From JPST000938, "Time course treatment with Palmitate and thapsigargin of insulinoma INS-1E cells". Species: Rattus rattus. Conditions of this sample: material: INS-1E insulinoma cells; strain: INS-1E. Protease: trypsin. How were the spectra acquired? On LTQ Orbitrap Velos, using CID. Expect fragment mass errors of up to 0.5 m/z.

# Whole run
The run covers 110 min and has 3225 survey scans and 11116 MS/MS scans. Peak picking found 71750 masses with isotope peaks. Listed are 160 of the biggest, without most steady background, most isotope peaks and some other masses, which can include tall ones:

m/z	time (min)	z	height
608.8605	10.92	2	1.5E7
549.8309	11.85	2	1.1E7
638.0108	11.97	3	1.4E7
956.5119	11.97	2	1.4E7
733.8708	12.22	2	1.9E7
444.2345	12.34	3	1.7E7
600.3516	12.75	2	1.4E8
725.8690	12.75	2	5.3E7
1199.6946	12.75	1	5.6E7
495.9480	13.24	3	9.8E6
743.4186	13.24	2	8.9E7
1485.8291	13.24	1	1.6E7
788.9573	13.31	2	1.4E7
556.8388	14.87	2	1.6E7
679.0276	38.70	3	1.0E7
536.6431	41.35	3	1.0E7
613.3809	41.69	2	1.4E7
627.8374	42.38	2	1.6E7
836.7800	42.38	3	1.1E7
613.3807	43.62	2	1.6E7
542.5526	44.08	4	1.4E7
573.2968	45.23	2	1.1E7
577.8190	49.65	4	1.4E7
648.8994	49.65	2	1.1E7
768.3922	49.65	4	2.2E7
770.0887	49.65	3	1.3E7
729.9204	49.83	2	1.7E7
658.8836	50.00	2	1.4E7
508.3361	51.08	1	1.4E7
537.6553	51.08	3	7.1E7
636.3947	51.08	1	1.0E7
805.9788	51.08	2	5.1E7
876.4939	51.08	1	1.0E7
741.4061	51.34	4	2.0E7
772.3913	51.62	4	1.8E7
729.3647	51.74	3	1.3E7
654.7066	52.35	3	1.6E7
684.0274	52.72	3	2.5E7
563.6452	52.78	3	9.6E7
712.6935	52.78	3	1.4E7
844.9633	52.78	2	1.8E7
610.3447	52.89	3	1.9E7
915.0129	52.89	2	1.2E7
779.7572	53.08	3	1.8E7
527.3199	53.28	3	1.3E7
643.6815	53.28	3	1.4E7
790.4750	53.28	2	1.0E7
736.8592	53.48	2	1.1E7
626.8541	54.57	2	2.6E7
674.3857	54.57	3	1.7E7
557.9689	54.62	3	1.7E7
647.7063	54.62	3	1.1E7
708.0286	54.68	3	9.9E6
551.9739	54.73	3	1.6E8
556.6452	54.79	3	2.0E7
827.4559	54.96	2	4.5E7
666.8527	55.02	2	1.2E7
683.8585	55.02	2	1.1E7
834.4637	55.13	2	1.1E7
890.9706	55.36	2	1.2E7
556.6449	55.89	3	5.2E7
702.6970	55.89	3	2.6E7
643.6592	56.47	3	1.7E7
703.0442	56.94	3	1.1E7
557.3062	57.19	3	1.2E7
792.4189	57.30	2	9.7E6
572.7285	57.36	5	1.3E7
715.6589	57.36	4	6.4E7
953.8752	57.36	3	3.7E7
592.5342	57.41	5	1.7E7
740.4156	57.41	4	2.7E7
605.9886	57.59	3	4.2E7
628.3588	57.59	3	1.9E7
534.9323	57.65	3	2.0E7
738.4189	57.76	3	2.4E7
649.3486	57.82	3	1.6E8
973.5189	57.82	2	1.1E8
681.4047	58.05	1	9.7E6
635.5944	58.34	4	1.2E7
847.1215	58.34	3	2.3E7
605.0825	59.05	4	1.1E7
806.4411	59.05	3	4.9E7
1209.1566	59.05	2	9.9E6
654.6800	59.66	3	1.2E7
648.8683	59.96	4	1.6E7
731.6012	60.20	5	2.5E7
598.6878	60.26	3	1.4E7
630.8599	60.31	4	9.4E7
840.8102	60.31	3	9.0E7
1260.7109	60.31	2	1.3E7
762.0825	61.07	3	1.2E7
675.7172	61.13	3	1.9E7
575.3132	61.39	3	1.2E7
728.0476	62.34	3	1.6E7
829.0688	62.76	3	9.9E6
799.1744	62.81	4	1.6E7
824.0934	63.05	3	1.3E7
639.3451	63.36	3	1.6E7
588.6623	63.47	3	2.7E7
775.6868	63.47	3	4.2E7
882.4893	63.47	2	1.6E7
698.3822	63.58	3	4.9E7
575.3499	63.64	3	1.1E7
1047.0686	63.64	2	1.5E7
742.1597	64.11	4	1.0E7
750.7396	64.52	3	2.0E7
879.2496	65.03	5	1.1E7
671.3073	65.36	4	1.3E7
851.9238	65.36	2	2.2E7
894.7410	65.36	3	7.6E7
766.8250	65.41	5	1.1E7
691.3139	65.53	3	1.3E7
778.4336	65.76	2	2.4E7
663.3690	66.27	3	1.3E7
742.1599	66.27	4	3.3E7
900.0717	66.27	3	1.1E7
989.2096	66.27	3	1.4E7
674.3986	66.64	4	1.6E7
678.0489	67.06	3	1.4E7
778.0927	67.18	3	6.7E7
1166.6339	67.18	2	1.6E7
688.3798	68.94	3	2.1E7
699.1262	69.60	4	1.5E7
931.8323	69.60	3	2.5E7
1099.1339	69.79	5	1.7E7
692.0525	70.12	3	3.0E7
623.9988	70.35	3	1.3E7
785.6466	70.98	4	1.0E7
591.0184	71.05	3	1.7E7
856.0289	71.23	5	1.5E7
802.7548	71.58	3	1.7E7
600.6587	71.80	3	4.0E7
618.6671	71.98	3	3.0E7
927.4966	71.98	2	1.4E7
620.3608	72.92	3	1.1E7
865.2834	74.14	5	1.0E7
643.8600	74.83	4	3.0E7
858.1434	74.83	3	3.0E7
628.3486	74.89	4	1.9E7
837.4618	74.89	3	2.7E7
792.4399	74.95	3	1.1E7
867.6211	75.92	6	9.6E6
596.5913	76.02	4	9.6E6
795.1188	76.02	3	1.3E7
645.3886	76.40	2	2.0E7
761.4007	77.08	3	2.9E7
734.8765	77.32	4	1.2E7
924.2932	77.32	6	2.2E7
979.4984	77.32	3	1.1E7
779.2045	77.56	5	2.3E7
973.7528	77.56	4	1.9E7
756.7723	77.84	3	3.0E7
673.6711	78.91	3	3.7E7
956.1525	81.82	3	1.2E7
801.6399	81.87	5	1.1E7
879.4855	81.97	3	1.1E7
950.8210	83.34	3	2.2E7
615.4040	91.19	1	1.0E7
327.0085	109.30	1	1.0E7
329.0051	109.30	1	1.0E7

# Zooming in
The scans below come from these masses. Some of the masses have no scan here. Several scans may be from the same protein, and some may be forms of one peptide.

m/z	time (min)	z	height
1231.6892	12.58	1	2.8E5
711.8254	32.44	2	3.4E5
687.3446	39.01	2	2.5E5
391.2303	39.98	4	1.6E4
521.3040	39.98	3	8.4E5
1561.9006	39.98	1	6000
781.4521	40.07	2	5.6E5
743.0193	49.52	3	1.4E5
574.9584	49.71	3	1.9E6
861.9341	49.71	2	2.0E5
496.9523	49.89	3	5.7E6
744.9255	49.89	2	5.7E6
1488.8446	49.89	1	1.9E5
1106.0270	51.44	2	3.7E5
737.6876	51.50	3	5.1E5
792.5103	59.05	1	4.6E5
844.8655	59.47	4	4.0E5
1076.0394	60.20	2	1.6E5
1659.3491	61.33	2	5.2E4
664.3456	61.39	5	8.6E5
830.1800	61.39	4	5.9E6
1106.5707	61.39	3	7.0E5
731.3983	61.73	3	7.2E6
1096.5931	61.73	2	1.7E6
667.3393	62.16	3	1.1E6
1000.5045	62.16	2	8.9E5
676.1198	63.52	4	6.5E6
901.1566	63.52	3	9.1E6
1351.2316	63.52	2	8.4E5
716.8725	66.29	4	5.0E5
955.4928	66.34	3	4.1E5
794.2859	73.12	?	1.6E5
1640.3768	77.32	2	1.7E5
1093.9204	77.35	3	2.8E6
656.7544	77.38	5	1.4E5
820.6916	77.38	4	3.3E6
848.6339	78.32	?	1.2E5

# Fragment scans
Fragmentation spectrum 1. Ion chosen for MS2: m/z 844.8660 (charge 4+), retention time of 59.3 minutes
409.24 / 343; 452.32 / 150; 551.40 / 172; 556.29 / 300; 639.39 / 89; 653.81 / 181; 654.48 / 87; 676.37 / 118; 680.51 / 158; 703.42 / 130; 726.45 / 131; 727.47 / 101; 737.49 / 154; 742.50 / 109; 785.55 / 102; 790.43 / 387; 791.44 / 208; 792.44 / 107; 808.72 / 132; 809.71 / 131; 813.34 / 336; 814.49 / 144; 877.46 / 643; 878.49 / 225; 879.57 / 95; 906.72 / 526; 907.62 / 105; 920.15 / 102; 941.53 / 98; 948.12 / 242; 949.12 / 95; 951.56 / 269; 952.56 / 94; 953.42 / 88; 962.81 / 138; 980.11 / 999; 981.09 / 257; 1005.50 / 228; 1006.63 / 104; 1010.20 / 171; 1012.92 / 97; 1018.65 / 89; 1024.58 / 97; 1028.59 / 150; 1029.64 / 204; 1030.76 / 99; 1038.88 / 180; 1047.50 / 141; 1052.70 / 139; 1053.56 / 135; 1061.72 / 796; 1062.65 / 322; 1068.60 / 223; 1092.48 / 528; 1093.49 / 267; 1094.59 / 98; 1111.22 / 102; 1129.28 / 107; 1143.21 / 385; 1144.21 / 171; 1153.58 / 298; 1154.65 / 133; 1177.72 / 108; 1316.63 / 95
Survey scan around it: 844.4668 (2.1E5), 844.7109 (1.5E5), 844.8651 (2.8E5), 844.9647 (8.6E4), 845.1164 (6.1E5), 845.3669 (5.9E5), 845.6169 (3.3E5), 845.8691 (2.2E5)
Ions assigned: 409.24: y3; 556.29: y4; 703.42: y5; 790.43: y6; 877.46: y7; 1005.50: y8; 1092.48: y9; 452.32: b1; 551.40: b2; 680.51: b3; 737.49: b4; 951.56: b6; 1153.58: b8; 1316.63: b9; 906.72: b13^2; 980.11: b14^2; 1061.72: b15^2; 1143.21: b16^2; 1177.72: b17-H2O^2; 791.44: y6 M+1; 878.49: y7 M+1; 952.56: b6 M+1; 1006.63: y8 M+1; 1093.49: y9 M+1; 1154.65: b8 M+1
Plausible peptides:
1. (itraq8)-FVEGVDSDYHDENM(ox)YYSQSSM(ox)FPHR 99%
From: CCR4-NOT transcription complex, subunit 2 (Cnot2, A0A8I5Y9U2, Rattus norvegicus)

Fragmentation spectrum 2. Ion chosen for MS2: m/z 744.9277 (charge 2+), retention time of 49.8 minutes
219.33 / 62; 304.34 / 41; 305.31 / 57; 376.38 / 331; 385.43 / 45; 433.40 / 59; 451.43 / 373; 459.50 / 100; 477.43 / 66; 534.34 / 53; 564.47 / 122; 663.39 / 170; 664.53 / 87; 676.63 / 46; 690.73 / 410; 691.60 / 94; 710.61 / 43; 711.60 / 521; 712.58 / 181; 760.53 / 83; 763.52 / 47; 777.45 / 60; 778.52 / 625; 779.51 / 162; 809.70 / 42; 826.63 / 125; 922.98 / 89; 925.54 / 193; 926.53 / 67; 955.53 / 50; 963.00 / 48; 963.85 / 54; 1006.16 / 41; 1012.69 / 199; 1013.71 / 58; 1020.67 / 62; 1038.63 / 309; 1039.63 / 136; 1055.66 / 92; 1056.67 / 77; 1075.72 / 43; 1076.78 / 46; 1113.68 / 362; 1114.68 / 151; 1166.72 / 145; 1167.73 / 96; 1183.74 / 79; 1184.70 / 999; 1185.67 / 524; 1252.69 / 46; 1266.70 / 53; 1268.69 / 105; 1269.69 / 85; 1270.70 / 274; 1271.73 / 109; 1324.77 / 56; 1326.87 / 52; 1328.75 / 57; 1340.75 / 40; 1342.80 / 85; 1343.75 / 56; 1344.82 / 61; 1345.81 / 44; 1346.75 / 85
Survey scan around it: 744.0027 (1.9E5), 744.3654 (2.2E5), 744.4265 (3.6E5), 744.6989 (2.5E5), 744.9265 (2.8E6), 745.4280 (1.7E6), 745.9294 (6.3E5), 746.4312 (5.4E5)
Ions assigned: 451.43: y1; 564.47: y2; 711.60: y3; 826.63: y4; 955.53: y5; 1012.69: y6; 1113.68: y7; 376.38: b1; 477.43: b2; 534.34: b3; 663.39: b4; 778.52: b5; 925.54: b6; 1038.63: b7; 433.40: y1-H2O; 459.50: b2-H2O; 760.53: b5-H2O; 1020.67: b7-H2O; 664.53: b4 M+1; 712.58: y3 M+1; 779.51: b5 M+1; 926.53: b6 M+1; 1013.71: y6 M+1; 1039.63: b7 M+1; 1114.68: y7 M+1
Plausible peptides:
1. (itraq8)-ATGEDFLK(itraq8) 99%
From: Epithelial splicing regulatory protein 1 (Esrp1, B2RYD2, Rattus norvegicus)

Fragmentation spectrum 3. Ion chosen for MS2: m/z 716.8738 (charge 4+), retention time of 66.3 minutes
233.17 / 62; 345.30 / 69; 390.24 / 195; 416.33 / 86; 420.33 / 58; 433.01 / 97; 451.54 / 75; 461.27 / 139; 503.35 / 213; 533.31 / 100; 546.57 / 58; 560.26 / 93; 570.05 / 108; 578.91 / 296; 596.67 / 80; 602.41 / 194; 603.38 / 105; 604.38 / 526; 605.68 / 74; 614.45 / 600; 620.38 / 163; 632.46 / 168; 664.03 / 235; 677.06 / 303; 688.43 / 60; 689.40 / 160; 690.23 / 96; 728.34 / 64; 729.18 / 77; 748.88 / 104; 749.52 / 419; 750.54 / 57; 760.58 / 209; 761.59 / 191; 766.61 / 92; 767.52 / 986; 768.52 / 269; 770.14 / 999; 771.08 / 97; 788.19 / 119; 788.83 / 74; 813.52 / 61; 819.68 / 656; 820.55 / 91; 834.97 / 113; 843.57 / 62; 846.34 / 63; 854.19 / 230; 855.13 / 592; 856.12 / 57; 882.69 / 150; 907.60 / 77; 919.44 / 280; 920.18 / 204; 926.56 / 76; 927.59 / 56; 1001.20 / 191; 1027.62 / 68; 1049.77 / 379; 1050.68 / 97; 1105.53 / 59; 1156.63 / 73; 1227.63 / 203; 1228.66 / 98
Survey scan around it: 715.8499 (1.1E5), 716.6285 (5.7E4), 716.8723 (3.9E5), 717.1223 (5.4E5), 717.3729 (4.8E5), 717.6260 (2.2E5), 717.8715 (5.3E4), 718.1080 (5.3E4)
Ions assigned: 345.30: y3; 416.33: y4; 503.35: y5; 632.46: y6; 760.58: y7; 677.06: y9^2; 770.14: y11^2; 819.68: y12^2; 855.13: y13^2; 919.44: y14^2; 1001.20: y15^2; 1049.77: y16^2; 420.33: b1; 533.31: b2; 620.38: b3; 767.52: b4; 433.01: b5^2; 1027.62: b6; 1156.63: b7; 1227.63: b8; 664.03: b9^2; 728.34: b10^2; 602.41: b3-H2O; 614.45: b8^2 or y6-H2O; 749.52: b4-H2O or y17^3; 768.52: b4 M+1; 1228.66: b8 M+1
Plausible peptides:
1. (itraq8)-DLSFPYEAVEGC(cam)K(itraq8)QESALGR 99%
From: A-kinase anchor protein 1, mitochondrial (Akap1, O88884, Rattus norvegicus)

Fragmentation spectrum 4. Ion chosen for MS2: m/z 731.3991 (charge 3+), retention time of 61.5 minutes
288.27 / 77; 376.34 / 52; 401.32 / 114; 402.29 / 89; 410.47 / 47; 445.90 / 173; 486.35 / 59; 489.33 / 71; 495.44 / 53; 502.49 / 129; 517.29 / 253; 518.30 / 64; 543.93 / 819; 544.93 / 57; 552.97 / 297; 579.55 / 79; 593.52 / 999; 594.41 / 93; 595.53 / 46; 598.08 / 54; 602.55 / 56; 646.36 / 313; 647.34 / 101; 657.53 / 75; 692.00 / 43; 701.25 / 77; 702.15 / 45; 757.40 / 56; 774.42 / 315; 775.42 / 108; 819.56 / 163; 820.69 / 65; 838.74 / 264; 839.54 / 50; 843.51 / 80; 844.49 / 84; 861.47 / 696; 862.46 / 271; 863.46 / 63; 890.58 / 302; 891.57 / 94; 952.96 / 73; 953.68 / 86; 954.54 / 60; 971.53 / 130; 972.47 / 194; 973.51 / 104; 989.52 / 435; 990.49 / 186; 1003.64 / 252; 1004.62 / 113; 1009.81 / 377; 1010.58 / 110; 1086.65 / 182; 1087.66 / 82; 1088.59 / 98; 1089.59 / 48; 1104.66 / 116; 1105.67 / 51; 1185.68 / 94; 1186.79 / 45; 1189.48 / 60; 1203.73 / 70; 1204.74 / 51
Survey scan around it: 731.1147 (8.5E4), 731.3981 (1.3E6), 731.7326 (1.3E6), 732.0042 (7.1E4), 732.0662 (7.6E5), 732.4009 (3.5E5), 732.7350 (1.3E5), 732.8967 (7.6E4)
Ions assigned: 288.27: y2; 402.29: y3; 517.29: y4; 646.36: y5; 774.42: y6; 861.47: y7; 989.52: y8; 495.44: y8^2; 1088.59: y9; 1189.48: y10; 376.34: b1; 489.33: b2; 819.56: b6; 890.58: b7; 445.90: b7^2; 1003.64: b8; 502.49: b8^2; 1104.66: b9; 552.97: b9^2; 1203.73: b10; 602.55: b10^2; 838.74: b14^2; 952.96: b16^2; 1009.81: b17^2; 757.40: y6-NH3; 971.53: y8-H2O; 972.47: y8-NH3; 1086.65: b9-H2O; 543.93: b9-H2O^2; 593.52: b10-H2O^2; 657.53: b11-H2O^2; 518.30: y4 M+1; 775.42: y6 M+1; 820.69: b6 M+1; 862.46: y7 M+1; 891.57: b7 M+1; 973.51: y8-NH3 M+1; 990.49: y8 M+1; 1004.62: b8 M+1; 1087.66: b9-H2O M+1; 1089.59: y9 M+1; 1105.67: b9 M+1; 1204.74: b10 M+1
Plausible peptides:
1. (itraq8)-ALTGTAALTVQSQEDNLR 99%
From: Leukotriene A-4 hydrolase (Lta4h, P30349, Rattus norvegicus)

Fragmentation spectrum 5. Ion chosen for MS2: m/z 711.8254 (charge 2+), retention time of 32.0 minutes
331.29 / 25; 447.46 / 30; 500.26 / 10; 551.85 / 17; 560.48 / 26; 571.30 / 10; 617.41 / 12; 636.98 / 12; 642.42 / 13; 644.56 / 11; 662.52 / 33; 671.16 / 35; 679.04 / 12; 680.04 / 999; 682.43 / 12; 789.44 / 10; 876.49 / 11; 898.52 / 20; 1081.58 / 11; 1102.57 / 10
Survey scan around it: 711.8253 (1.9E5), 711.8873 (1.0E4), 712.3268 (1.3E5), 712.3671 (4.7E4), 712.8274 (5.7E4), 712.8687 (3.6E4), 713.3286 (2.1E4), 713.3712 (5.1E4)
Ions assigned: 331.29: y2; 447.46: y8^2; 560.48: y10^2
Plausible peptides:
1. (ac)-M(ox)NPESFAAGERR 90%
From: O-phosphoseryl-tRNA(Sec) selenium transferase (Sepsecs, A6IJH3, Rattus norvegicus)

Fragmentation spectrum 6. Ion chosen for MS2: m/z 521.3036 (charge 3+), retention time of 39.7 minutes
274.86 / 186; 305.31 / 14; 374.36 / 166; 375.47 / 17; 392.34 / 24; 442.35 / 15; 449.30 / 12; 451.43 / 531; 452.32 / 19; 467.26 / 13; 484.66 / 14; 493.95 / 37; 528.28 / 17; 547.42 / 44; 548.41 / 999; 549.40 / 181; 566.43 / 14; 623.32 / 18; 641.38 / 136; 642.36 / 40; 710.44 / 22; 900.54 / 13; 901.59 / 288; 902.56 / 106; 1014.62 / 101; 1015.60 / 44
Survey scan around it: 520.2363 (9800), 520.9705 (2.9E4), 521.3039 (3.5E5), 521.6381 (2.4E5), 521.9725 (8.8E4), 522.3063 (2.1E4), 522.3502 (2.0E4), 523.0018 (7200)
Ions assigned: 451.43: y1; 548.41: y2; 274.86: y2^2; 392.34: b1; 901.59: b6; 1014.62: b7; 547.42: b8-H2O^2; 452.32: y1 M+1; 549.40: y2 M+1; 902.56: b6 M+1; 1015.60: b7 M+1
Plausible peptides:
1. (itraq8)-SPPEDAIPK(itraq8) 95%
From: Regulator of chromosome condensation 1 (Rcc1, A0A8I5ZU07, Rattus norvegicus)

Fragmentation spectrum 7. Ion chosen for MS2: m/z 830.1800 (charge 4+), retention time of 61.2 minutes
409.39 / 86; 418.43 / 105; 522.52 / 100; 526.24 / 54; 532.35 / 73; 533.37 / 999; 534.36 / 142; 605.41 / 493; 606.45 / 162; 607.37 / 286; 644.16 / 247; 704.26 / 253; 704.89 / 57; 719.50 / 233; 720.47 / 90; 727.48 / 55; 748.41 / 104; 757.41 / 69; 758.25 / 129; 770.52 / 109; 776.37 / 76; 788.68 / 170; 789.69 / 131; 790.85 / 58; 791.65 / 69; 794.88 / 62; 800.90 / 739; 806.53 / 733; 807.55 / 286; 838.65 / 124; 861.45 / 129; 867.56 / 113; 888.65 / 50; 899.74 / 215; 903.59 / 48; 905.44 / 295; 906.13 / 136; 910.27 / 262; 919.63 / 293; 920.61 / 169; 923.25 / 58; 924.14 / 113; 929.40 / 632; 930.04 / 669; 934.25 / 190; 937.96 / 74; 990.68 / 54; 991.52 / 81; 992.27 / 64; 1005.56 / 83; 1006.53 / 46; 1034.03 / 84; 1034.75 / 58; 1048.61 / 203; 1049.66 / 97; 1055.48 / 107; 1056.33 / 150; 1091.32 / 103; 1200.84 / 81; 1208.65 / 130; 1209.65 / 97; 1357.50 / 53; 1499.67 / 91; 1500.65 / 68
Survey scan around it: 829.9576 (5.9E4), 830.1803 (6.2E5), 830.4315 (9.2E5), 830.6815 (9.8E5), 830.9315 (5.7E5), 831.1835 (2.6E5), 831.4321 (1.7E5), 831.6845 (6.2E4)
Ions assigned: 409.39: y3; 605.41: y5; 719.50: y6; 806.53: y7; 919.63: y8; 1048.61: y9; 1208.65: y10; 1499.67: y12; 418.43: b1; 533.37: b2; 788.68: b8^2; 910.27: b11^2; 607.37: b11^3; 991.52: b12^2; 704.26: b13^3; 800.90: b15^3; 1357.50: b18^2; 905.44: b18^3; 929.40: y16^2 or y21^3; 534.36: b2 M+1; 606.45: y5 M+1; 720.47: y6 M+1; 807.55: y7 M+1; 920.61: y8 M+1; 1049.66: y9 M+1; 1209.65: y10 M+1; 1500.65: y12 M+1
Plausible peptides:
1. (itraq8)-IDPIK(itraq8)REDAGDYQC(cam)EISNPVSFR 99%
From: Cell adhesion molecule CEACAM1 (Ceacam1, P16573, Rattus norvegicus)

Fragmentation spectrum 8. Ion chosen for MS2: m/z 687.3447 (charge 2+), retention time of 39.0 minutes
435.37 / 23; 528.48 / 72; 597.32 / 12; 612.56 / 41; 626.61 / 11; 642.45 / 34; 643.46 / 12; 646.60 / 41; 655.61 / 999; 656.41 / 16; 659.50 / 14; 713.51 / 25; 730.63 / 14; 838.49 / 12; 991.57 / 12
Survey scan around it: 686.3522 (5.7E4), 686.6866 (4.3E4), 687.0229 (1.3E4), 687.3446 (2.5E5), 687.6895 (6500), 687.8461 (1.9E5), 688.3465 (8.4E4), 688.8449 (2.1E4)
Ions assigned: 642.45: y6; 713.51: y7; 435.37: y8^2; 643.46: y6 M+1
Plausible peptides:
1. (ac)-M(ox)EGERAPLLGSR 90%
From: Solute carrier family 15 member 4 (Slc15a4, O09014, Rattus norvegicus)

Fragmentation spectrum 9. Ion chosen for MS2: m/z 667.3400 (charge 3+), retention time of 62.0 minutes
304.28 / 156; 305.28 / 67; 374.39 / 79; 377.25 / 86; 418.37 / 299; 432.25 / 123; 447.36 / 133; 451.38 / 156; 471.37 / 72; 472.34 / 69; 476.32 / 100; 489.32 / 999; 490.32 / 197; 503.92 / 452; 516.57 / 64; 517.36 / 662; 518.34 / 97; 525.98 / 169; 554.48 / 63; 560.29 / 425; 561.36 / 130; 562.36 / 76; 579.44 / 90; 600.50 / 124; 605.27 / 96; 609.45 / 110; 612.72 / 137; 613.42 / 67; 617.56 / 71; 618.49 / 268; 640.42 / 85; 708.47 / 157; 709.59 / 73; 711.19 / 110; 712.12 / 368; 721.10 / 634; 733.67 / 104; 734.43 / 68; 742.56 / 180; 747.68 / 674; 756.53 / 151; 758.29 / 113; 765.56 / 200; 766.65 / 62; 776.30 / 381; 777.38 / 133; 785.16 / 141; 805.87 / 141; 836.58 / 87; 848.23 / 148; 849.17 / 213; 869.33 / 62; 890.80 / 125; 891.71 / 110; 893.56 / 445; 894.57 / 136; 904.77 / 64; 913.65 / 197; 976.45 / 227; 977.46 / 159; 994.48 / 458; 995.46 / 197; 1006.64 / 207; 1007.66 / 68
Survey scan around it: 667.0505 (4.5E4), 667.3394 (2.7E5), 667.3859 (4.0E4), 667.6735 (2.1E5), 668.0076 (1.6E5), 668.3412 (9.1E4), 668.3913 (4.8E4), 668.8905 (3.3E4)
Ions assigned: 304.28: y2; 432.25: y3; 489.32: y4; 560.29: y5; 994.48: y8; 554.48: y9^2; 742.56: y12^2; 418.37: b1; 517.36: b2; 765.56: b4; 893.56: b5; 1006.64: b6; 503.92: b6^2; 721.10: b9^2; 756.53: b10^2; 785.16: b11^2; 849.17: b12^2; 913.65: b13^2; 471.37: y4-H2O; 600.50: b3-H2O; 712.12: b9-H2O^2; 747.68: b10-H2O^2; 618.49: b3 or y10^2; 776.30: y7 or b11-H2O^2; 490.32: y4 M+1; 518.34: b2 M+1; 561.36: y5 M+1; 766.65: b4 M+1; 894.57: b5 M+1; 995.46: y8 M+1; 1007.66: b6 M+1
Plausible peptides:
1. (itraq8)-LVTM(ox)QIW(diox)DTAGQER 90%
From: Ras-related protein Rab-7a (Rab7a, P09527, Rattus norvegicus)

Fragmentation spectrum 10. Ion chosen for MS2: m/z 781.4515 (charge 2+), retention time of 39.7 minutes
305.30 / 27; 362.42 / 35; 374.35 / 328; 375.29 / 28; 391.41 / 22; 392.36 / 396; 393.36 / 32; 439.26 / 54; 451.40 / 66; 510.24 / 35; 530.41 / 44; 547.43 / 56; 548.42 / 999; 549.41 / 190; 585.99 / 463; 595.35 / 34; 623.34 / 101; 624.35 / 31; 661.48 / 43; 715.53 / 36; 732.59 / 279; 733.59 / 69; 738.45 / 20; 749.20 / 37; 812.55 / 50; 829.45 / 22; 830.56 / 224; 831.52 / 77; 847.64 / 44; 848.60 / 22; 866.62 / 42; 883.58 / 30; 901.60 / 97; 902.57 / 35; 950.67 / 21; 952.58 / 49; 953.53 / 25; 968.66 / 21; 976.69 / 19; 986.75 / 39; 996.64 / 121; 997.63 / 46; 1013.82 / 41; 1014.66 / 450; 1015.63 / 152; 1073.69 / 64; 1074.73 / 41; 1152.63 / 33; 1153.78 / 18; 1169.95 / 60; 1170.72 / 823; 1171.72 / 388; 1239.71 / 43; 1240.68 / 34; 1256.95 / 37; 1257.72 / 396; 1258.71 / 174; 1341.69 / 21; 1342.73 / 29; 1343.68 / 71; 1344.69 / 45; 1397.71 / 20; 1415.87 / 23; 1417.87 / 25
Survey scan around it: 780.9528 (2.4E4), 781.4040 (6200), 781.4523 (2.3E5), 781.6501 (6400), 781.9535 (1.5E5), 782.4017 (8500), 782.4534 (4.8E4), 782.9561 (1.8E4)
The same neutral mass as scan 6, at another charge and at about the same time. Shared peaks include scan 6's b1, b6, b7, y1 and y2.
Ions assigned: 451.40: y1; 548.42: y2; 661.48: y3; 732.59: y4; 847.64: y5; 976.69: y6; 1073.69: y7; 1170.72: y8; 585.99: y8^2; 392.36: b1; 901.60: b6; 1014.66: b7; 530.41: y2-H2O; 812.55: b5-H2O; 883.58: b6-H2O; 996.64: b7-H2O; 830.56: b5 or y5-NH3; 393.36: b1 M+1; 549.41: y2 M+1; 733.59: y4 M+1; 848.60: y5 M+1; 902.57: b6 M+1; 997.63: b7-H2O M+1; 1015.63: b7 M+1; 1074.73: y7 M+1; 1171.72: y8 M+1
Plausible peptides:
1. (itraq8)-SPPEDAIPK(itraq8) 99%
From: Regulator of chromosome condensation 1 (Rcc1, A0A8I5ZU07, Rattus norvegicus)

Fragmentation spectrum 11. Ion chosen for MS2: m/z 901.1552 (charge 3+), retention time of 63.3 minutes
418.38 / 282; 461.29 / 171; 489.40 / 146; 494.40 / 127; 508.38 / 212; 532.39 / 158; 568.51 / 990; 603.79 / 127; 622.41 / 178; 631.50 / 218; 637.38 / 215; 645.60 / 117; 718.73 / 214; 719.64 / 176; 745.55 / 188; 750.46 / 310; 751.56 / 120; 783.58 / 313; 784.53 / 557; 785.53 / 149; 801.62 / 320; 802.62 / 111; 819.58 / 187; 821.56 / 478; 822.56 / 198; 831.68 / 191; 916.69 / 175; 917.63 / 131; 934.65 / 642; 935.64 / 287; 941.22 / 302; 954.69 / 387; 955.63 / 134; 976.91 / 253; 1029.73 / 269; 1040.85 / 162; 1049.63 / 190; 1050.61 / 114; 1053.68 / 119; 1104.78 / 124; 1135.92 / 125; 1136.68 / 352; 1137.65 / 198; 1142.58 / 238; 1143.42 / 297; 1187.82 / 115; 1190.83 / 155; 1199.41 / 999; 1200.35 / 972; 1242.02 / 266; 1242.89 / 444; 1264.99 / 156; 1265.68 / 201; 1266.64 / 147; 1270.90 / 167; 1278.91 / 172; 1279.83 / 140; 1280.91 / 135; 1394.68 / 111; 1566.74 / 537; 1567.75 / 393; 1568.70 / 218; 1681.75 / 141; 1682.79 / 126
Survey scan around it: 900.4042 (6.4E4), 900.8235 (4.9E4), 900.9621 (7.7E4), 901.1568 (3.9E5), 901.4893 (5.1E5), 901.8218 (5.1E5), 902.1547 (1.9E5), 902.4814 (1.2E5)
Ions assigned: 494.40: y4; 622.41: y5; 750.46: y6; 821.56: y7; 934.65: y8; 1049.63: y9; 1136.68: y10; 1265.68: y11; 1394.68: y12; 1566.74: y14; 1681.75: y15; 1142.58: y18^2; 418.38: b1; 489.40: b2; 1135.92: b5; 568.51: b5^2; 783.58: b9^2; 941.22: b12^2; 976.91: b13^2; 1040.85: b14^2; 1104.78: b15^2; 751.56: y6 M+1; 822.56: y7 M+1; 935.64: y8 M+1; 1050.61: y9 M+1; 1137.65: y10 M+1; 1266.64: y11 M+1; 1567.75: y14 M+1; 1682.79: y15 M+1
Plausible peptides:
1. (itraq8)-LAK(itraq8)VDATEESDLAQQYGVR 99%
From: Protein disulfide-isomerase (P4hb, P04785, Rattus norvegicus)

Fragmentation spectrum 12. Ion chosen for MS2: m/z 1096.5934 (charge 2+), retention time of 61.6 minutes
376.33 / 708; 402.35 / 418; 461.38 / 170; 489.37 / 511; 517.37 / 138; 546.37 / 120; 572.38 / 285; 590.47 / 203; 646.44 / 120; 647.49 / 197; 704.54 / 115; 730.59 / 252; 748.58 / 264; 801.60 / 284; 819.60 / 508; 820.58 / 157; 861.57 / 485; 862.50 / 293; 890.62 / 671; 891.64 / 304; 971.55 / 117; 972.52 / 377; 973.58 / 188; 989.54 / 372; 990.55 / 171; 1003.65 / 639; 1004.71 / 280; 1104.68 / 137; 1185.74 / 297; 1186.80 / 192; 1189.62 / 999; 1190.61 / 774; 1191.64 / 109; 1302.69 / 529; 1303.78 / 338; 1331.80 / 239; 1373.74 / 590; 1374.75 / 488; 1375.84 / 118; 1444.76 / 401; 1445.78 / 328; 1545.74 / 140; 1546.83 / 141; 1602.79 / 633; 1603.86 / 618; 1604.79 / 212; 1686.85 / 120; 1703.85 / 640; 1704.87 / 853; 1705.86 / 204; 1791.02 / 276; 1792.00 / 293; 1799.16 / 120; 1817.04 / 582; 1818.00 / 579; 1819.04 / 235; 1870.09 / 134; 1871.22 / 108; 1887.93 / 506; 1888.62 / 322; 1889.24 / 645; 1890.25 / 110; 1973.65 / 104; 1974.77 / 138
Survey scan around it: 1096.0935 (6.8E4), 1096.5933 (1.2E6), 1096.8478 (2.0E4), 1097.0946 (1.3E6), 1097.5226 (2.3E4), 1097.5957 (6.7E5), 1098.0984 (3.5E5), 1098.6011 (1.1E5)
The same neutral mass as scan 4, in a different charge state and at about the same time. Recurring here: that scan's b8, b9, y3, y4, y5, y7, y8 and y10.
Ions assigned: 402.35: y3; 517.37: y4; 646.44: y5; 861.57: y7; 989.54: y8; 1189.62: y10; 1302.69: y11; 1373.74: y12; 1444.76: y13; 1545.74: y14; 1602.79: y15; 1703.85: y16; 1817.04: y17; 376.33: b1; 489.37: b2; 590.47: b3; 647.49: b4; 748.58: b5; 819.60: b6; 890.62: b7; 1003.65: b8; 1104.68: b9; 1331.80: b11; 1791.02: b15; 971.55: y8-H2O; 972.52: y8-NH3; 1686.85: y16-NH3; 572.38: b3-H2O; 730.59: b5-H2O; 801.60: b6-H2O; 1185.74: b10-H2O; 461.38: a2; 820.58: b6 M+1; 862.50: y7 M+1; 891.64: b7 M+1; 973.58: y8-NH3 M+1; 990.55: y8 M+1; 1004.71: b8 M+1; 1186.80: b10-H2O M+1; 1190.61: y10 M+1; 1303.78: y11 M+1; 1374.75: y12 M+1; 1445.78: y13 M+1; 1603.86: y15 M+1; 1792.00: b15 M+1; 1818.00: y17 M+1
Plausible peptides:
1. (itraq8)-ALTGTAALTVQSQEDNLR 99%
From: Leukotriene A-4 hydrolase (Lta4h, P30349, Rattus norvegicus)

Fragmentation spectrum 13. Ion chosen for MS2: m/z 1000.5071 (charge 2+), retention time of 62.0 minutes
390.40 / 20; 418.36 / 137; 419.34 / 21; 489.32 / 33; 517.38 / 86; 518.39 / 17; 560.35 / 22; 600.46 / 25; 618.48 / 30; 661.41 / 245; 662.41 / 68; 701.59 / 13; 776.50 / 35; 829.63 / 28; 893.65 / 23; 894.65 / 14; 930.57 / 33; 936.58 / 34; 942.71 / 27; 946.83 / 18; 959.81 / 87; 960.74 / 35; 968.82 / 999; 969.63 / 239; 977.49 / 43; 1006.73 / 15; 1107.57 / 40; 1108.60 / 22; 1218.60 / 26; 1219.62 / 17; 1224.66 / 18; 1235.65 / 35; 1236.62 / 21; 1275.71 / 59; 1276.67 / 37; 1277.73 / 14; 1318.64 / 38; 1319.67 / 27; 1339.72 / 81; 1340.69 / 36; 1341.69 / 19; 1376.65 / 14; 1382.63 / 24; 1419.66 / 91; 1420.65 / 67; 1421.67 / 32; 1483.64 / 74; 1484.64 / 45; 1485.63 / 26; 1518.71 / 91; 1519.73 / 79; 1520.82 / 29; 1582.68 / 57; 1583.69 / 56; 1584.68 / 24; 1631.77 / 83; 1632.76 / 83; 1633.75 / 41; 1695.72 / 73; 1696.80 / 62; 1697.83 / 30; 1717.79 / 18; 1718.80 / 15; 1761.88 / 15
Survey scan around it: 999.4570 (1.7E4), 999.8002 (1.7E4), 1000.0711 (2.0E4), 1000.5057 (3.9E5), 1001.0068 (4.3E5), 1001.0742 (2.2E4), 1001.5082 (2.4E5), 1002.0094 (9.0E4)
The same neutral mass as scan 9, in a different charge state and at about the same time. Recurring here: scan 9's b1, b2, b5 and y5.
Ions assigned: 560.35: y5; 661.41: y6; 776.50: y7; 1107.57: y9; 1235.65: y10; 1382.63: y11; 1483.64: y12; 1582.68: y13; 418.36: b1; 517.38: b2; 893.65: b5; 1224.66: b7; 1339.72: b8; 977.49: y8-NH3; 1218.60: y10-NH3; 600.46: b3-H2O; 390.40: a1; 419.34: b1 M+1; 518.39: b2 M+1; 662.41: y6 M+1; 894.65: b5 M+1; 1108.60: y9 M+1; 1219.62: y10-NH3 M+1; 1236.62: y10 M+1; 1340.69: b8 M+1; 1484.64: y12 M+1; 1583.69: y13 M+1
Plausible peptides:
1. (itraq8)-LVTM(ox)QIW(diox)DTAGQER 90%
From: Ras-related protein Rab-7a (Rab7a, P09527, Rattus norvegicus)

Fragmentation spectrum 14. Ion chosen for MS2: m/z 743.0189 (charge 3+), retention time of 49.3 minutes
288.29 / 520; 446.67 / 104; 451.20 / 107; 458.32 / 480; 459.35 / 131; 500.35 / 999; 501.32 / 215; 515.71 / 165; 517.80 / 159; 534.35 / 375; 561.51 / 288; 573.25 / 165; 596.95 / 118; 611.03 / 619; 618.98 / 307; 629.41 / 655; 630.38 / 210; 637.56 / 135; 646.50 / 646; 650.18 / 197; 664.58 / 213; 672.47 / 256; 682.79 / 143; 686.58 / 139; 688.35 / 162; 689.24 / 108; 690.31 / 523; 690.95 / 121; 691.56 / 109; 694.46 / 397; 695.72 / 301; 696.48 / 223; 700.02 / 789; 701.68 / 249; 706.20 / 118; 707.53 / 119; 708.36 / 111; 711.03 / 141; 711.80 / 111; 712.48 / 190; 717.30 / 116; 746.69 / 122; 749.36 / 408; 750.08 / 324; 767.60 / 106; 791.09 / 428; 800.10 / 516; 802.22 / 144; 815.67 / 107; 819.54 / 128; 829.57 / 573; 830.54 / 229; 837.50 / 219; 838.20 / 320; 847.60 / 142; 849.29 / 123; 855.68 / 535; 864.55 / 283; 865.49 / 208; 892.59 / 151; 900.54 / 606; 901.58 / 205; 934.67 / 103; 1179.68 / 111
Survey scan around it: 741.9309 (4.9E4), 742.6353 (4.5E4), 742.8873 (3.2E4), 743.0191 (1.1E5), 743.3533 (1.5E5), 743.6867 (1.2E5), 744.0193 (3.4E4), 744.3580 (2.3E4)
Ions assigned: 288.29: y2; 500.35: y4; 629.41: y5; 829.57: y7; 900.54: y8; 711.03: y12^2; 767.60: y13^2; 847.60: y14^2; 534.35: b2; 694.46: b3; 664.58: b8^2; 700.02: b9^2; 749.36: b10^2; 800.10: b11^2; 864.55: b12^2; 712.48: y6-H2O; 690.95: b9-H2O^2; 791.09: b11-H2O^2; 855.68: b12-H2O^2; 501.32: y4 M+1; 630.38: y5 M+1; 830.54: y7 M+1; 901.58: y8 M+1
Plausible peptides:
1. (itraq8)-TQC(cam)P(ox)TC(cam)C(cam)VAVTEPDLR 60%
From: E3 ubiquitin-protein ligase RAD18 (Rad18, A0JPN0, Rattus norvegicus), if the peptide is right

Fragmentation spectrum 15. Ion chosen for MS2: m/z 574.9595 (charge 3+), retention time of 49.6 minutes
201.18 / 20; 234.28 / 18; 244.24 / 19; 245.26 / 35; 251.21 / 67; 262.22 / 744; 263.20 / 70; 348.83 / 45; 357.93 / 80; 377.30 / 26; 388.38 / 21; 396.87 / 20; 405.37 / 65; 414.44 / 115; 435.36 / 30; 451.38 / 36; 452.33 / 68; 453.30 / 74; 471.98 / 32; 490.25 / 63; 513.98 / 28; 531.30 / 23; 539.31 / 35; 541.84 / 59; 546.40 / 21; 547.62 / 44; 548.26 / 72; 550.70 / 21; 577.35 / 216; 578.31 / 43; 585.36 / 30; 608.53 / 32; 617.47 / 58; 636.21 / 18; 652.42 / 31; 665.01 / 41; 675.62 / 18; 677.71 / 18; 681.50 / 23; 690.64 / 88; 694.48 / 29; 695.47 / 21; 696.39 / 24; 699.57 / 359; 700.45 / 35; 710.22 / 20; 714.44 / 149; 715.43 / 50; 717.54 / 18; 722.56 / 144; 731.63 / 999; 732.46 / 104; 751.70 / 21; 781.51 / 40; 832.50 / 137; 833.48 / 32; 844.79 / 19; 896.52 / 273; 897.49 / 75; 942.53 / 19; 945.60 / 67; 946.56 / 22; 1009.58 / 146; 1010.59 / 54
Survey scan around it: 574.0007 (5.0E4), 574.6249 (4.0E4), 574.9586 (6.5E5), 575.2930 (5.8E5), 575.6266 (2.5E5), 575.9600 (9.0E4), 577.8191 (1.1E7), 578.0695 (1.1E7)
Ions assigned: 262.22: y2; 377.30: y3; 490.25: y4; 577.35: y5; 714.44: y6; 357.93: y6^2; 414.44: y7^2; 942.53: y8; 471.98: y8^2; 452.33: b1; 539.31: b2; 652.42: b3; 781.51: b4; 896.52: b5; 1009.58: b6; 617.47: b8^2; 731.63: b10^2; 696.39: y6-H2O; 722.56: b10-H2O^2; 578.31: y5 M+1; 715.43: y6 M+1; 897.49: b5 M+1; 1010.59: b6 M+1
Plausible peptides:
1. (itraq8)-M(ox)SLEDLHSLDSR 99%
From: Small ribosomal subunit protein eS1 (Cyld, Q6TXJ6, Rattus norvegicus)

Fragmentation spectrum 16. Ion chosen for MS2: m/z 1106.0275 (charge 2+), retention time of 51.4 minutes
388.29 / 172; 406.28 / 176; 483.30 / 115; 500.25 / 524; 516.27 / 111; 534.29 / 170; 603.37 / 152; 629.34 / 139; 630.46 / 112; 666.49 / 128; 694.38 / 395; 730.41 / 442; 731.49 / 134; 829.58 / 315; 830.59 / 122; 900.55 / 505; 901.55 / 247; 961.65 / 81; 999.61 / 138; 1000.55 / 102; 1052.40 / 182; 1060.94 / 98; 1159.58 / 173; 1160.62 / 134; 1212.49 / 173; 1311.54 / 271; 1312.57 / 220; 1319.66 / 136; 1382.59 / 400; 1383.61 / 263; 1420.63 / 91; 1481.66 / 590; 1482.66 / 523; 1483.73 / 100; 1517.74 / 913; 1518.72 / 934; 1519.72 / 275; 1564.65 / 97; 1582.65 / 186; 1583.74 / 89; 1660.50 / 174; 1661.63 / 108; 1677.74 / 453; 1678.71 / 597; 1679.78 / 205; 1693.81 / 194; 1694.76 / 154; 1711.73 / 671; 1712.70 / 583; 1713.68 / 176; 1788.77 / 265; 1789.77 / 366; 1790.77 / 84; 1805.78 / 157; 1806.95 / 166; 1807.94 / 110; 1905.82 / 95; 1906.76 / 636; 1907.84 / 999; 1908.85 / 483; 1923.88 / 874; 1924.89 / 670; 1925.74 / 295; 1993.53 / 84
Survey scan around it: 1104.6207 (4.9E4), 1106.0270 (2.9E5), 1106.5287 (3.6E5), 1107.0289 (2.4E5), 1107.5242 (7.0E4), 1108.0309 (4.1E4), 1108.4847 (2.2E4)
Ions assigned: 500.25: y4; 629.34: y5; 730.41: y6; 829.58: y7; 900.55: y8; 999.61: y9; 1159.58: y10; 1319.66: y11; 1420.63: y12; 1517.74: y13; 1677.74: y14; 1805.78: y15; 406.28: b1; 534.29: b2; 694.38: b3; 1052.40: b6; 1212.49: b7; 1311.54: b8; 1382.59: b9; 1481.66: b10; 1582.65: b11; 1711.73: b12; 1923.88: b14; 483.30: y4-NH3; 1788.77: y15-NH3; 516.27: b2-H2O; 1564.65: b11-H2O; 1693.81: b12-H2O; 1905.82: b14-H2O; 666.49: a3; 731.49: y6 M+1; 830.59: y7 M+1; 901.55: y8 M+1; 1000.55: y9 M+1; 1160.62: y10 M+1; 1312.57: b8 M+1; 1383.61: b9 M+1; 1482.66: b10 M+1; 1518.72: y13 M+1; 1583.74: b11 M+1; 1712.70: b12 M+1; 1806.95: y15 M+1; 1924.89: b14 M+1
Plausible peptides:
1. (itraq8)-TQC(cam)PTC(cam)C(cam)VAVTEPDLR 99%
From: E3 ubiquitin-protein ligase RAD18 (Rad18, A0JPN0, Rattus norvegicus)

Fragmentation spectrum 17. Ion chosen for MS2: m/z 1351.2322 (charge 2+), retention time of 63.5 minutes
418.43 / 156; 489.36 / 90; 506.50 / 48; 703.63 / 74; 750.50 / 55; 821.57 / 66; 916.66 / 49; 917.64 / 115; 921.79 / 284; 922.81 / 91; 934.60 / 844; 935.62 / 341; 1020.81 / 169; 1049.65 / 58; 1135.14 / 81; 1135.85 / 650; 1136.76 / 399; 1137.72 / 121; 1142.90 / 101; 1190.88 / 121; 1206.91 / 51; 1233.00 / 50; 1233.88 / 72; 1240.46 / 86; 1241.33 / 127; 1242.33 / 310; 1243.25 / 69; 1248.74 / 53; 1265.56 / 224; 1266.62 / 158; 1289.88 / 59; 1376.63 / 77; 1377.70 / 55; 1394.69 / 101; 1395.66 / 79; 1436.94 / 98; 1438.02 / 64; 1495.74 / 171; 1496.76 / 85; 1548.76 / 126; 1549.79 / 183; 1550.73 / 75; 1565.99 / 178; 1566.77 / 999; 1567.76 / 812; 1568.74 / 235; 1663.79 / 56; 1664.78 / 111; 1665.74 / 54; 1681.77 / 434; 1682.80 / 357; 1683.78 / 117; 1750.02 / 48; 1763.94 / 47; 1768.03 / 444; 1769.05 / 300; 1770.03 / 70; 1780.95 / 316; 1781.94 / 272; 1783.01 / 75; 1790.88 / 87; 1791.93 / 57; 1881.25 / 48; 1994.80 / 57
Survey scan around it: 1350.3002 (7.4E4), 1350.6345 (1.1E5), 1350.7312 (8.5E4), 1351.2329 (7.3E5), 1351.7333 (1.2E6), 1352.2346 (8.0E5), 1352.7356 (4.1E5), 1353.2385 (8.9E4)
Same neutral mass as scan 11, in a different charge state and at about the same time. Shared peaks include that scan's y7, y8, y9, y11, y12, y14, y15 and y18^2.
Ions assigned: 750.50: y6; 821.57: y7; 934.60: y8; 1049.65: y9; 1265.56: y11; 1394.69: y12; 1495.74: y13; 1566.77: y14; 1681.77: y15; 1780.95: y16; 1142.90: y18^2; 418.43: b1; 489.36: b2; 921.79: b3; 1020.81: b4; 1135.85: b5; 1206.91: b6; 1436.94: b8; 1565.99: b9; 1768.03: b11; 1881.25: b12; 916.66: y8-H2O; 917.64: y8-NH3; 1248.74: y11-NH3; 1376.63: y12-H2O; 1548.76: y14-H2O; 1549.79: y14-NH3; 1663.79: y15-H2O; 1664.78: y15-NH3; 1763.94: y16-NH3; 1289.88: b7-H2O; 1750.02: b11-H2O; 922.81: b3 M+1; 935.62: y8 M+1; 1266.62: y11 M+1; 1395.66: y12 M+1; 1438.02: b8 M+1; 1496.76: y13 M+1; 1550.73: y14-NH3 M+1; 1567.76: y14 M+1; 1665.74: y15-NH3 M+1; 1682.80: y15 M+1; 1769.05: b11 M+1; 1781.94: y16 M+1
Plausible peptides:
1. (itraq8)-LAK(itraq8)VDATEESDLAQQYGVR 99%
From: Protein disulfide-isomerase (P4hb, P04785, Rattus norvegicus)

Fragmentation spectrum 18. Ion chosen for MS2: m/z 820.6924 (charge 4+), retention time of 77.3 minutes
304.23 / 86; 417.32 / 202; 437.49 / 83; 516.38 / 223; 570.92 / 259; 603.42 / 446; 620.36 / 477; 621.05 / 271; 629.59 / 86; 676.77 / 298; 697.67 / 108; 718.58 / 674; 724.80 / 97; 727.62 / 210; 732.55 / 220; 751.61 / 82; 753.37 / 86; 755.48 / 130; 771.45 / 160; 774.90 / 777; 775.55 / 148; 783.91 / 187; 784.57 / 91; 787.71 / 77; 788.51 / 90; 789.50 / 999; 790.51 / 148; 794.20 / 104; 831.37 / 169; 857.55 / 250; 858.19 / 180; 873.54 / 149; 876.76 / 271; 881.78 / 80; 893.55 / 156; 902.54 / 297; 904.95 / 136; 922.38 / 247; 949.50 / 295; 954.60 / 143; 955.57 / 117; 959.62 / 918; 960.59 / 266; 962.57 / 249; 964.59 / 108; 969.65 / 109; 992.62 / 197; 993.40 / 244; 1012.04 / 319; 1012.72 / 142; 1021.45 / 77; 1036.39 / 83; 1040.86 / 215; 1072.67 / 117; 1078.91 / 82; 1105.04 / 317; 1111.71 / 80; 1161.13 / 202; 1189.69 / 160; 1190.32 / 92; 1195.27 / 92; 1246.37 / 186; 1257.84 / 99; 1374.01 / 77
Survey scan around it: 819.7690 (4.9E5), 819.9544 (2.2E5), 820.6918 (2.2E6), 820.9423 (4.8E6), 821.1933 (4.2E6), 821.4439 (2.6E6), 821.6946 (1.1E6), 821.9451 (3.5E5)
Ions assigned: 304.23: y2; 417.32: y3; 516.38: y4; 603.42: y5; 732.55: y6; 789.50: y7; 902.54: y8; 959.62: y9; 1072.67: y10; 1257.84: y12; 629.59: y12^2; 857.55: y17^2; 964.59: y19^2; 1021.45: y20^2; 873.54: b5; 437.49: b5^2; 570.92: b8^2; 620.36: b9^2; 876.76: b14^2; 962.57: b16^2; 1012.04: b17^2; 1040.86: b18^2; 1105.04: b19^2; 1161.13: b20^2; 1189.69: b21^2; 1246.37: b22^2; 771.45: y7-H2O; 1195.27: y24-H2O^2; 1374.01: b25-H2O^2; 727.62: b11^2 or y14-H2O^2; 904.95: b15^2 or y18-H2O^2; 790.51: y7 M+1; 960.59: y9 M+1
Plausible peptides:
1. (itraq8)-SHNTEPGLVLTLGQGDVGQLGLGESVLER 99%
From: Regulator of chromosome condensation 1 (Rcc1, A0A8I5ZU07, Rattus norvegicus)

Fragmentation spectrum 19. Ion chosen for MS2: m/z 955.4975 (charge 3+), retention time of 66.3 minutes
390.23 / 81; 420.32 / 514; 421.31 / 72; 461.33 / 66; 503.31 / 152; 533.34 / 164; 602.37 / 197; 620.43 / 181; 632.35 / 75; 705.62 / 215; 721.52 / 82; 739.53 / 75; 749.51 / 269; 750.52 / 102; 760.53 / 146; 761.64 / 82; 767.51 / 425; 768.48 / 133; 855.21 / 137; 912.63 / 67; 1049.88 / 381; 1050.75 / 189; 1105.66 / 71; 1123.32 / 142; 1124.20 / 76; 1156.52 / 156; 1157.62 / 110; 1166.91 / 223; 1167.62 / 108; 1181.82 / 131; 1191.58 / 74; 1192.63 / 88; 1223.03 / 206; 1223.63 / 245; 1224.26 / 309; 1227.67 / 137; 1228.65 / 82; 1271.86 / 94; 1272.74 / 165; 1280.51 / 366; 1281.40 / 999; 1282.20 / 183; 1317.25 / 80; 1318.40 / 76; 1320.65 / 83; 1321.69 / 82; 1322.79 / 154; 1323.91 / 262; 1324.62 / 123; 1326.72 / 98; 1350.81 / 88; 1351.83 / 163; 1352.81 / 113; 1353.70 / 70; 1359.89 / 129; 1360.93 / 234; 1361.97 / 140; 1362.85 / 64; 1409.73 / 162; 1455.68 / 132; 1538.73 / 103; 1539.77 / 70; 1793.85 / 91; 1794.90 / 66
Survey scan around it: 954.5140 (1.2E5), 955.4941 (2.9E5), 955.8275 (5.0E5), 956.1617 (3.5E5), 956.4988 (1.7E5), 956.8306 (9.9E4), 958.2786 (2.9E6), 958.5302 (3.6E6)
The same neutral mass as scan 3, in a different charge state and at about the same time. The peaks in common include that scan's b4, b7, b8, y5, y6, y7, y13^2 and y16^2.
Ions assigned: 503.31: y5; 632.35: y6; 760.53: y7; 1192.63: y8; 1352.81: y9; 1409.73: y10; 705.62: y10^2; 1538.73: y11; 855.21: y13^2; 1049.88: y16^2; 1123.32: y17^2; 1166.91: y18^2; 1223.03: y19^2; 420.32: b1; 533.34: b2; 620.43: b3; 767.51: b4; 1156.52: b7; 1227.67: b8; 1326.72: b9; 1455.68: b10; 1181.82: b15^2; 1317.25: b18^2; 602.37: b3-H2O; 739.53: a4; 749.51: b4-H2O or y17^3; 421.31: b1 M+1; 761.64: y7 M+1; 768.48: b4 M+1; 1157.62: b7 M+1; 1228.65: b8 M+1; 1353.70: y9 M+1; 1539.77: y11 M+1
Plausible peptides:
1. (itraq8)-DLSFPYEAVEGC(cam)K(itraq8)QESALGR 99%
From: A-kinase anchor protein 1, mitochondrial (Akap1, O88884, Rattus norvegicus)

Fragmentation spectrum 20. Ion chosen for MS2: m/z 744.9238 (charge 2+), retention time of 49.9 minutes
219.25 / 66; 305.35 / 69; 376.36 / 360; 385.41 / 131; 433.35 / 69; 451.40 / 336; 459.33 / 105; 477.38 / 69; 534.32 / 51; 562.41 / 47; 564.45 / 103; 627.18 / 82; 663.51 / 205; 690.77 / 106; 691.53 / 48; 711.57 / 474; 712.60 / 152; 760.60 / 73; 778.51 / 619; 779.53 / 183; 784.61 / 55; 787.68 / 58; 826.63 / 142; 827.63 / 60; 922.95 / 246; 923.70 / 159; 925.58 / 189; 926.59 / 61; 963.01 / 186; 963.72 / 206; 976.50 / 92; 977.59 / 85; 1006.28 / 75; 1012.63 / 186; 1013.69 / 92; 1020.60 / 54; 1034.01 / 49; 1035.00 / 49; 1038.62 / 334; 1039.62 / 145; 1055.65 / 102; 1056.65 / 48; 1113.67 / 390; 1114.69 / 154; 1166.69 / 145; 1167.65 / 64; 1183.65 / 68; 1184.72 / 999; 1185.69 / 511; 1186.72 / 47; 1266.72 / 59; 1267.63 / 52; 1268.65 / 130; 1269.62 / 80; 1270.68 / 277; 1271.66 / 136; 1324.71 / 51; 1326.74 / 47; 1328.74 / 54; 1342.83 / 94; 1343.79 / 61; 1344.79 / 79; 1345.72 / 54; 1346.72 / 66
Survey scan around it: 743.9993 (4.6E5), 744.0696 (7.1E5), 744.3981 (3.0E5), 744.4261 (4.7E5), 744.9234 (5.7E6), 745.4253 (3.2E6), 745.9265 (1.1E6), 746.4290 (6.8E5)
The same precursor as scan 2 and at about the same time. Recurring here: scan 2's b6, b7, y1, y2, y3, y4, y6 and y7.
Ions assigned: 451.40: y1; 564.45: y2; 711.57: y3; 826.63: y4; 1012.63: y6; 1113.67: y7; 376.36: b1; 477.38: b2; 534.32: b3; 663.51: b4; 778.51: b5; 925.58: b6; 1038.62: b7; 433.35: y1-H2O; 459.33: b2-H2O; 760.60: b5-H2O; 1020.60: b7-H2O; 712.60: y3 M+1; 779.53: b5 M+1; 827.63: y4 M+1; 926.59: b6 M+1; 1013.69: y6 M+1; 1039.62: b7 M+1; 1114.69: y7 M+1
Plausible peptides:
1. (itraq8)-ATGEDFLK(itraq8) 90%
From: Epithelial splicing regulatory protein 1 (Esrp1, B2RYD2, Rattus norvegicus)

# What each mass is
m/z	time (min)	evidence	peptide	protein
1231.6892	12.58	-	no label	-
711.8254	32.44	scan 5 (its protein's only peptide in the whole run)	(ac)-M(ox)NPESFAAGERR	Sepsecs (rests on one peptide)
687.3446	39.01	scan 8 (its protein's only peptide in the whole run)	(ac)-M(ox)EGERAPLLGSR	Slc15a4 (rests on one peptide)
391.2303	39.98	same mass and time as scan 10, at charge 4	(itraq8)-SPPEDAIPK(itraq8)	Rcc1
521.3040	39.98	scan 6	(itraq8)-SPPEDAIPK(itraq8)	Rcc1
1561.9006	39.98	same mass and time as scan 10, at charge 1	(itraq8)-SPPEDAIPK(itraq8)	Rcc1
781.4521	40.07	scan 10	(itraq8)-SPPEDAIPK(itraq8)	Rcc1
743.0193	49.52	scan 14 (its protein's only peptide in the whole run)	(itraq8)-TQC(cam)P(ox)TC(cam)C(cam)VAVTEPDLR (uncertain)	Rad18, if the peptide is right (rests on one peptide)
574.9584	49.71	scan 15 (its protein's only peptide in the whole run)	(itraq8)-M(ox)SLEDLHSLDSR	Cyld (rests on one peptide)
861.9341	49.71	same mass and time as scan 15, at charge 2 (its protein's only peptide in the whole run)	(itraq8)-M(ox)SLEDLHSLDSR	Cyld (rests on one peptide)
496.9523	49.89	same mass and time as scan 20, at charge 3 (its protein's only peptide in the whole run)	(itraq8)-ATGEDFLK(itraq8)	Esrp1 (rests on one peptide)
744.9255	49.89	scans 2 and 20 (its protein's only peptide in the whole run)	(itraq8)-ATGEDFLK(itraq8)	Esrp1 (rests on one peptide)
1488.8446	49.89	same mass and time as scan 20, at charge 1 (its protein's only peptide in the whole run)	(itraq8)-ATGEDFLK(itraq8)	Esrp1 (rests on one peptide)
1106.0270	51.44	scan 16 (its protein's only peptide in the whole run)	(itraq8)-TQC(cam)PTC(cam)C(cam)VAVTEPDLR	Rad18 (rests on one peptide)
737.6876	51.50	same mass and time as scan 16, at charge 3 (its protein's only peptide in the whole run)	(itraq8)-TQC(cam)PTC(cam)C(cam)VAVTEPDLR	Rad18 (rests on one peptide)
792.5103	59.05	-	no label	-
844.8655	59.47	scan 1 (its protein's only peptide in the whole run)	(itraq8)-FVEGVDSDYHDENM(ox)YYSQSSM(ox)FPHR	Cnot2 (rests on one peptide)
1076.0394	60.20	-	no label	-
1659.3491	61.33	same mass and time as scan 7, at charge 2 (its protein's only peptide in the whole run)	(itraq8)-IDPIK(itraq8)REDAGDYQC(cam)EISNPVSFR	Ceacam1 (rests on one peptide)
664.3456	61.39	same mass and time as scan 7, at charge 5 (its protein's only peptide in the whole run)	(itraq8)-IDPIK(itraq8)REDAGDYQC(cam)EISNPVSFR	Ceacam1 (rests on one peptide)
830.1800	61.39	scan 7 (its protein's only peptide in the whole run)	(itraq8)-IDPIK(itraq8)REDAGDYQC(cam)EISNPVSFR	Ceacam1 (rests on one peptide)
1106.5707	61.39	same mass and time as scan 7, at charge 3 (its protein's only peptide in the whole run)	(itraq8)-IDPIK(itraq8)REDAGDYQC(cam)EISNPVSFR	Ceacam1 (rests on one peptide)
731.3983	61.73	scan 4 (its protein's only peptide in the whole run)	(itraq8)-ALTGTAALTVQSQEDNLR	Lta4h (rests on one peptide)
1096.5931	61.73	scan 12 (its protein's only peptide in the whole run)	(itraq8)-ALTGTAALTVQSQEDNLR	Lta4h (rests on one peptide)
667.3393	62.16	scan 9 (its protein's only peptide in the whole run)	(itraq8)-LVTM(ox)QIW(diox)DTAGQER	Rab7a (rests on one peptide)
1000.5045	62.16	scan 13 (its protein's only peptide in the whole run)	(itraq8)-LVTM(ox)QIW(diox)DTAGQER	Rab7a (rests on one peptide)
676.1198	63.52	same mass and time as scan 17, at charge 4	(itraq8)-LAK(itraq8)VDATEESDLAQQYGVR	P4hb
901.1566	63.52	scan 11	(itraq8)-LAK(itraq8)VDATEESDLAQQYGVR	P4hb
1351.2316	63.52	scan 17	(itraq8)-LAK(itraq8)VDATEESDLAQQYGVR	P4hb
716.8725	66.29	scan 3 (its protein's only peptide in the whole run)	(itraq8)-DLSFPYEAVEGC(cam)K(itraq8)QESALGR	Akap1 (rests on one peptide)
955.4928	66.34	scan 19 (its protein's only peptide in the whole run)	(itraq8)-DLSFPYEAVEGC(cam)K(itraq8)QESALGR	Akap1 (rests on one peptide)
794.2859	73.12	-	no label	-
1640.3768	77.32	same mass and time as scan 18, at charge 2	(itraq8)-SHNTEPGLVLTLGQGDVGQLGLGESVLER	Rcc1
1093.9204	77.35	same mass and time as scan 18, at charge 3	(itraq8)-SHNTEPGLVLTLGQGDVGQLGLGESVLER	Rcc1
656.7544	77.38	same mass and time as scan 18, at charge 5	(itraq8)-SHNTEPGLVLTLGQGDVGQLGLGESVLER	Rcc1
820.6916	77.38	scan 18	(itraq8)-SHNTEPGLVLTLGQGDVGQLGLGESVLER	Rcc1
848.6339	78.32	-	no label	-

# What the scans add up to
- Scans 6, 10 and 18: 2 peptides of Regulator of chromosome condensation 1 (Rcc1, A0A8I5ZU07, Rattus norvegicus). These scans cover residues 56-64 and 74-102 of its 466 residues.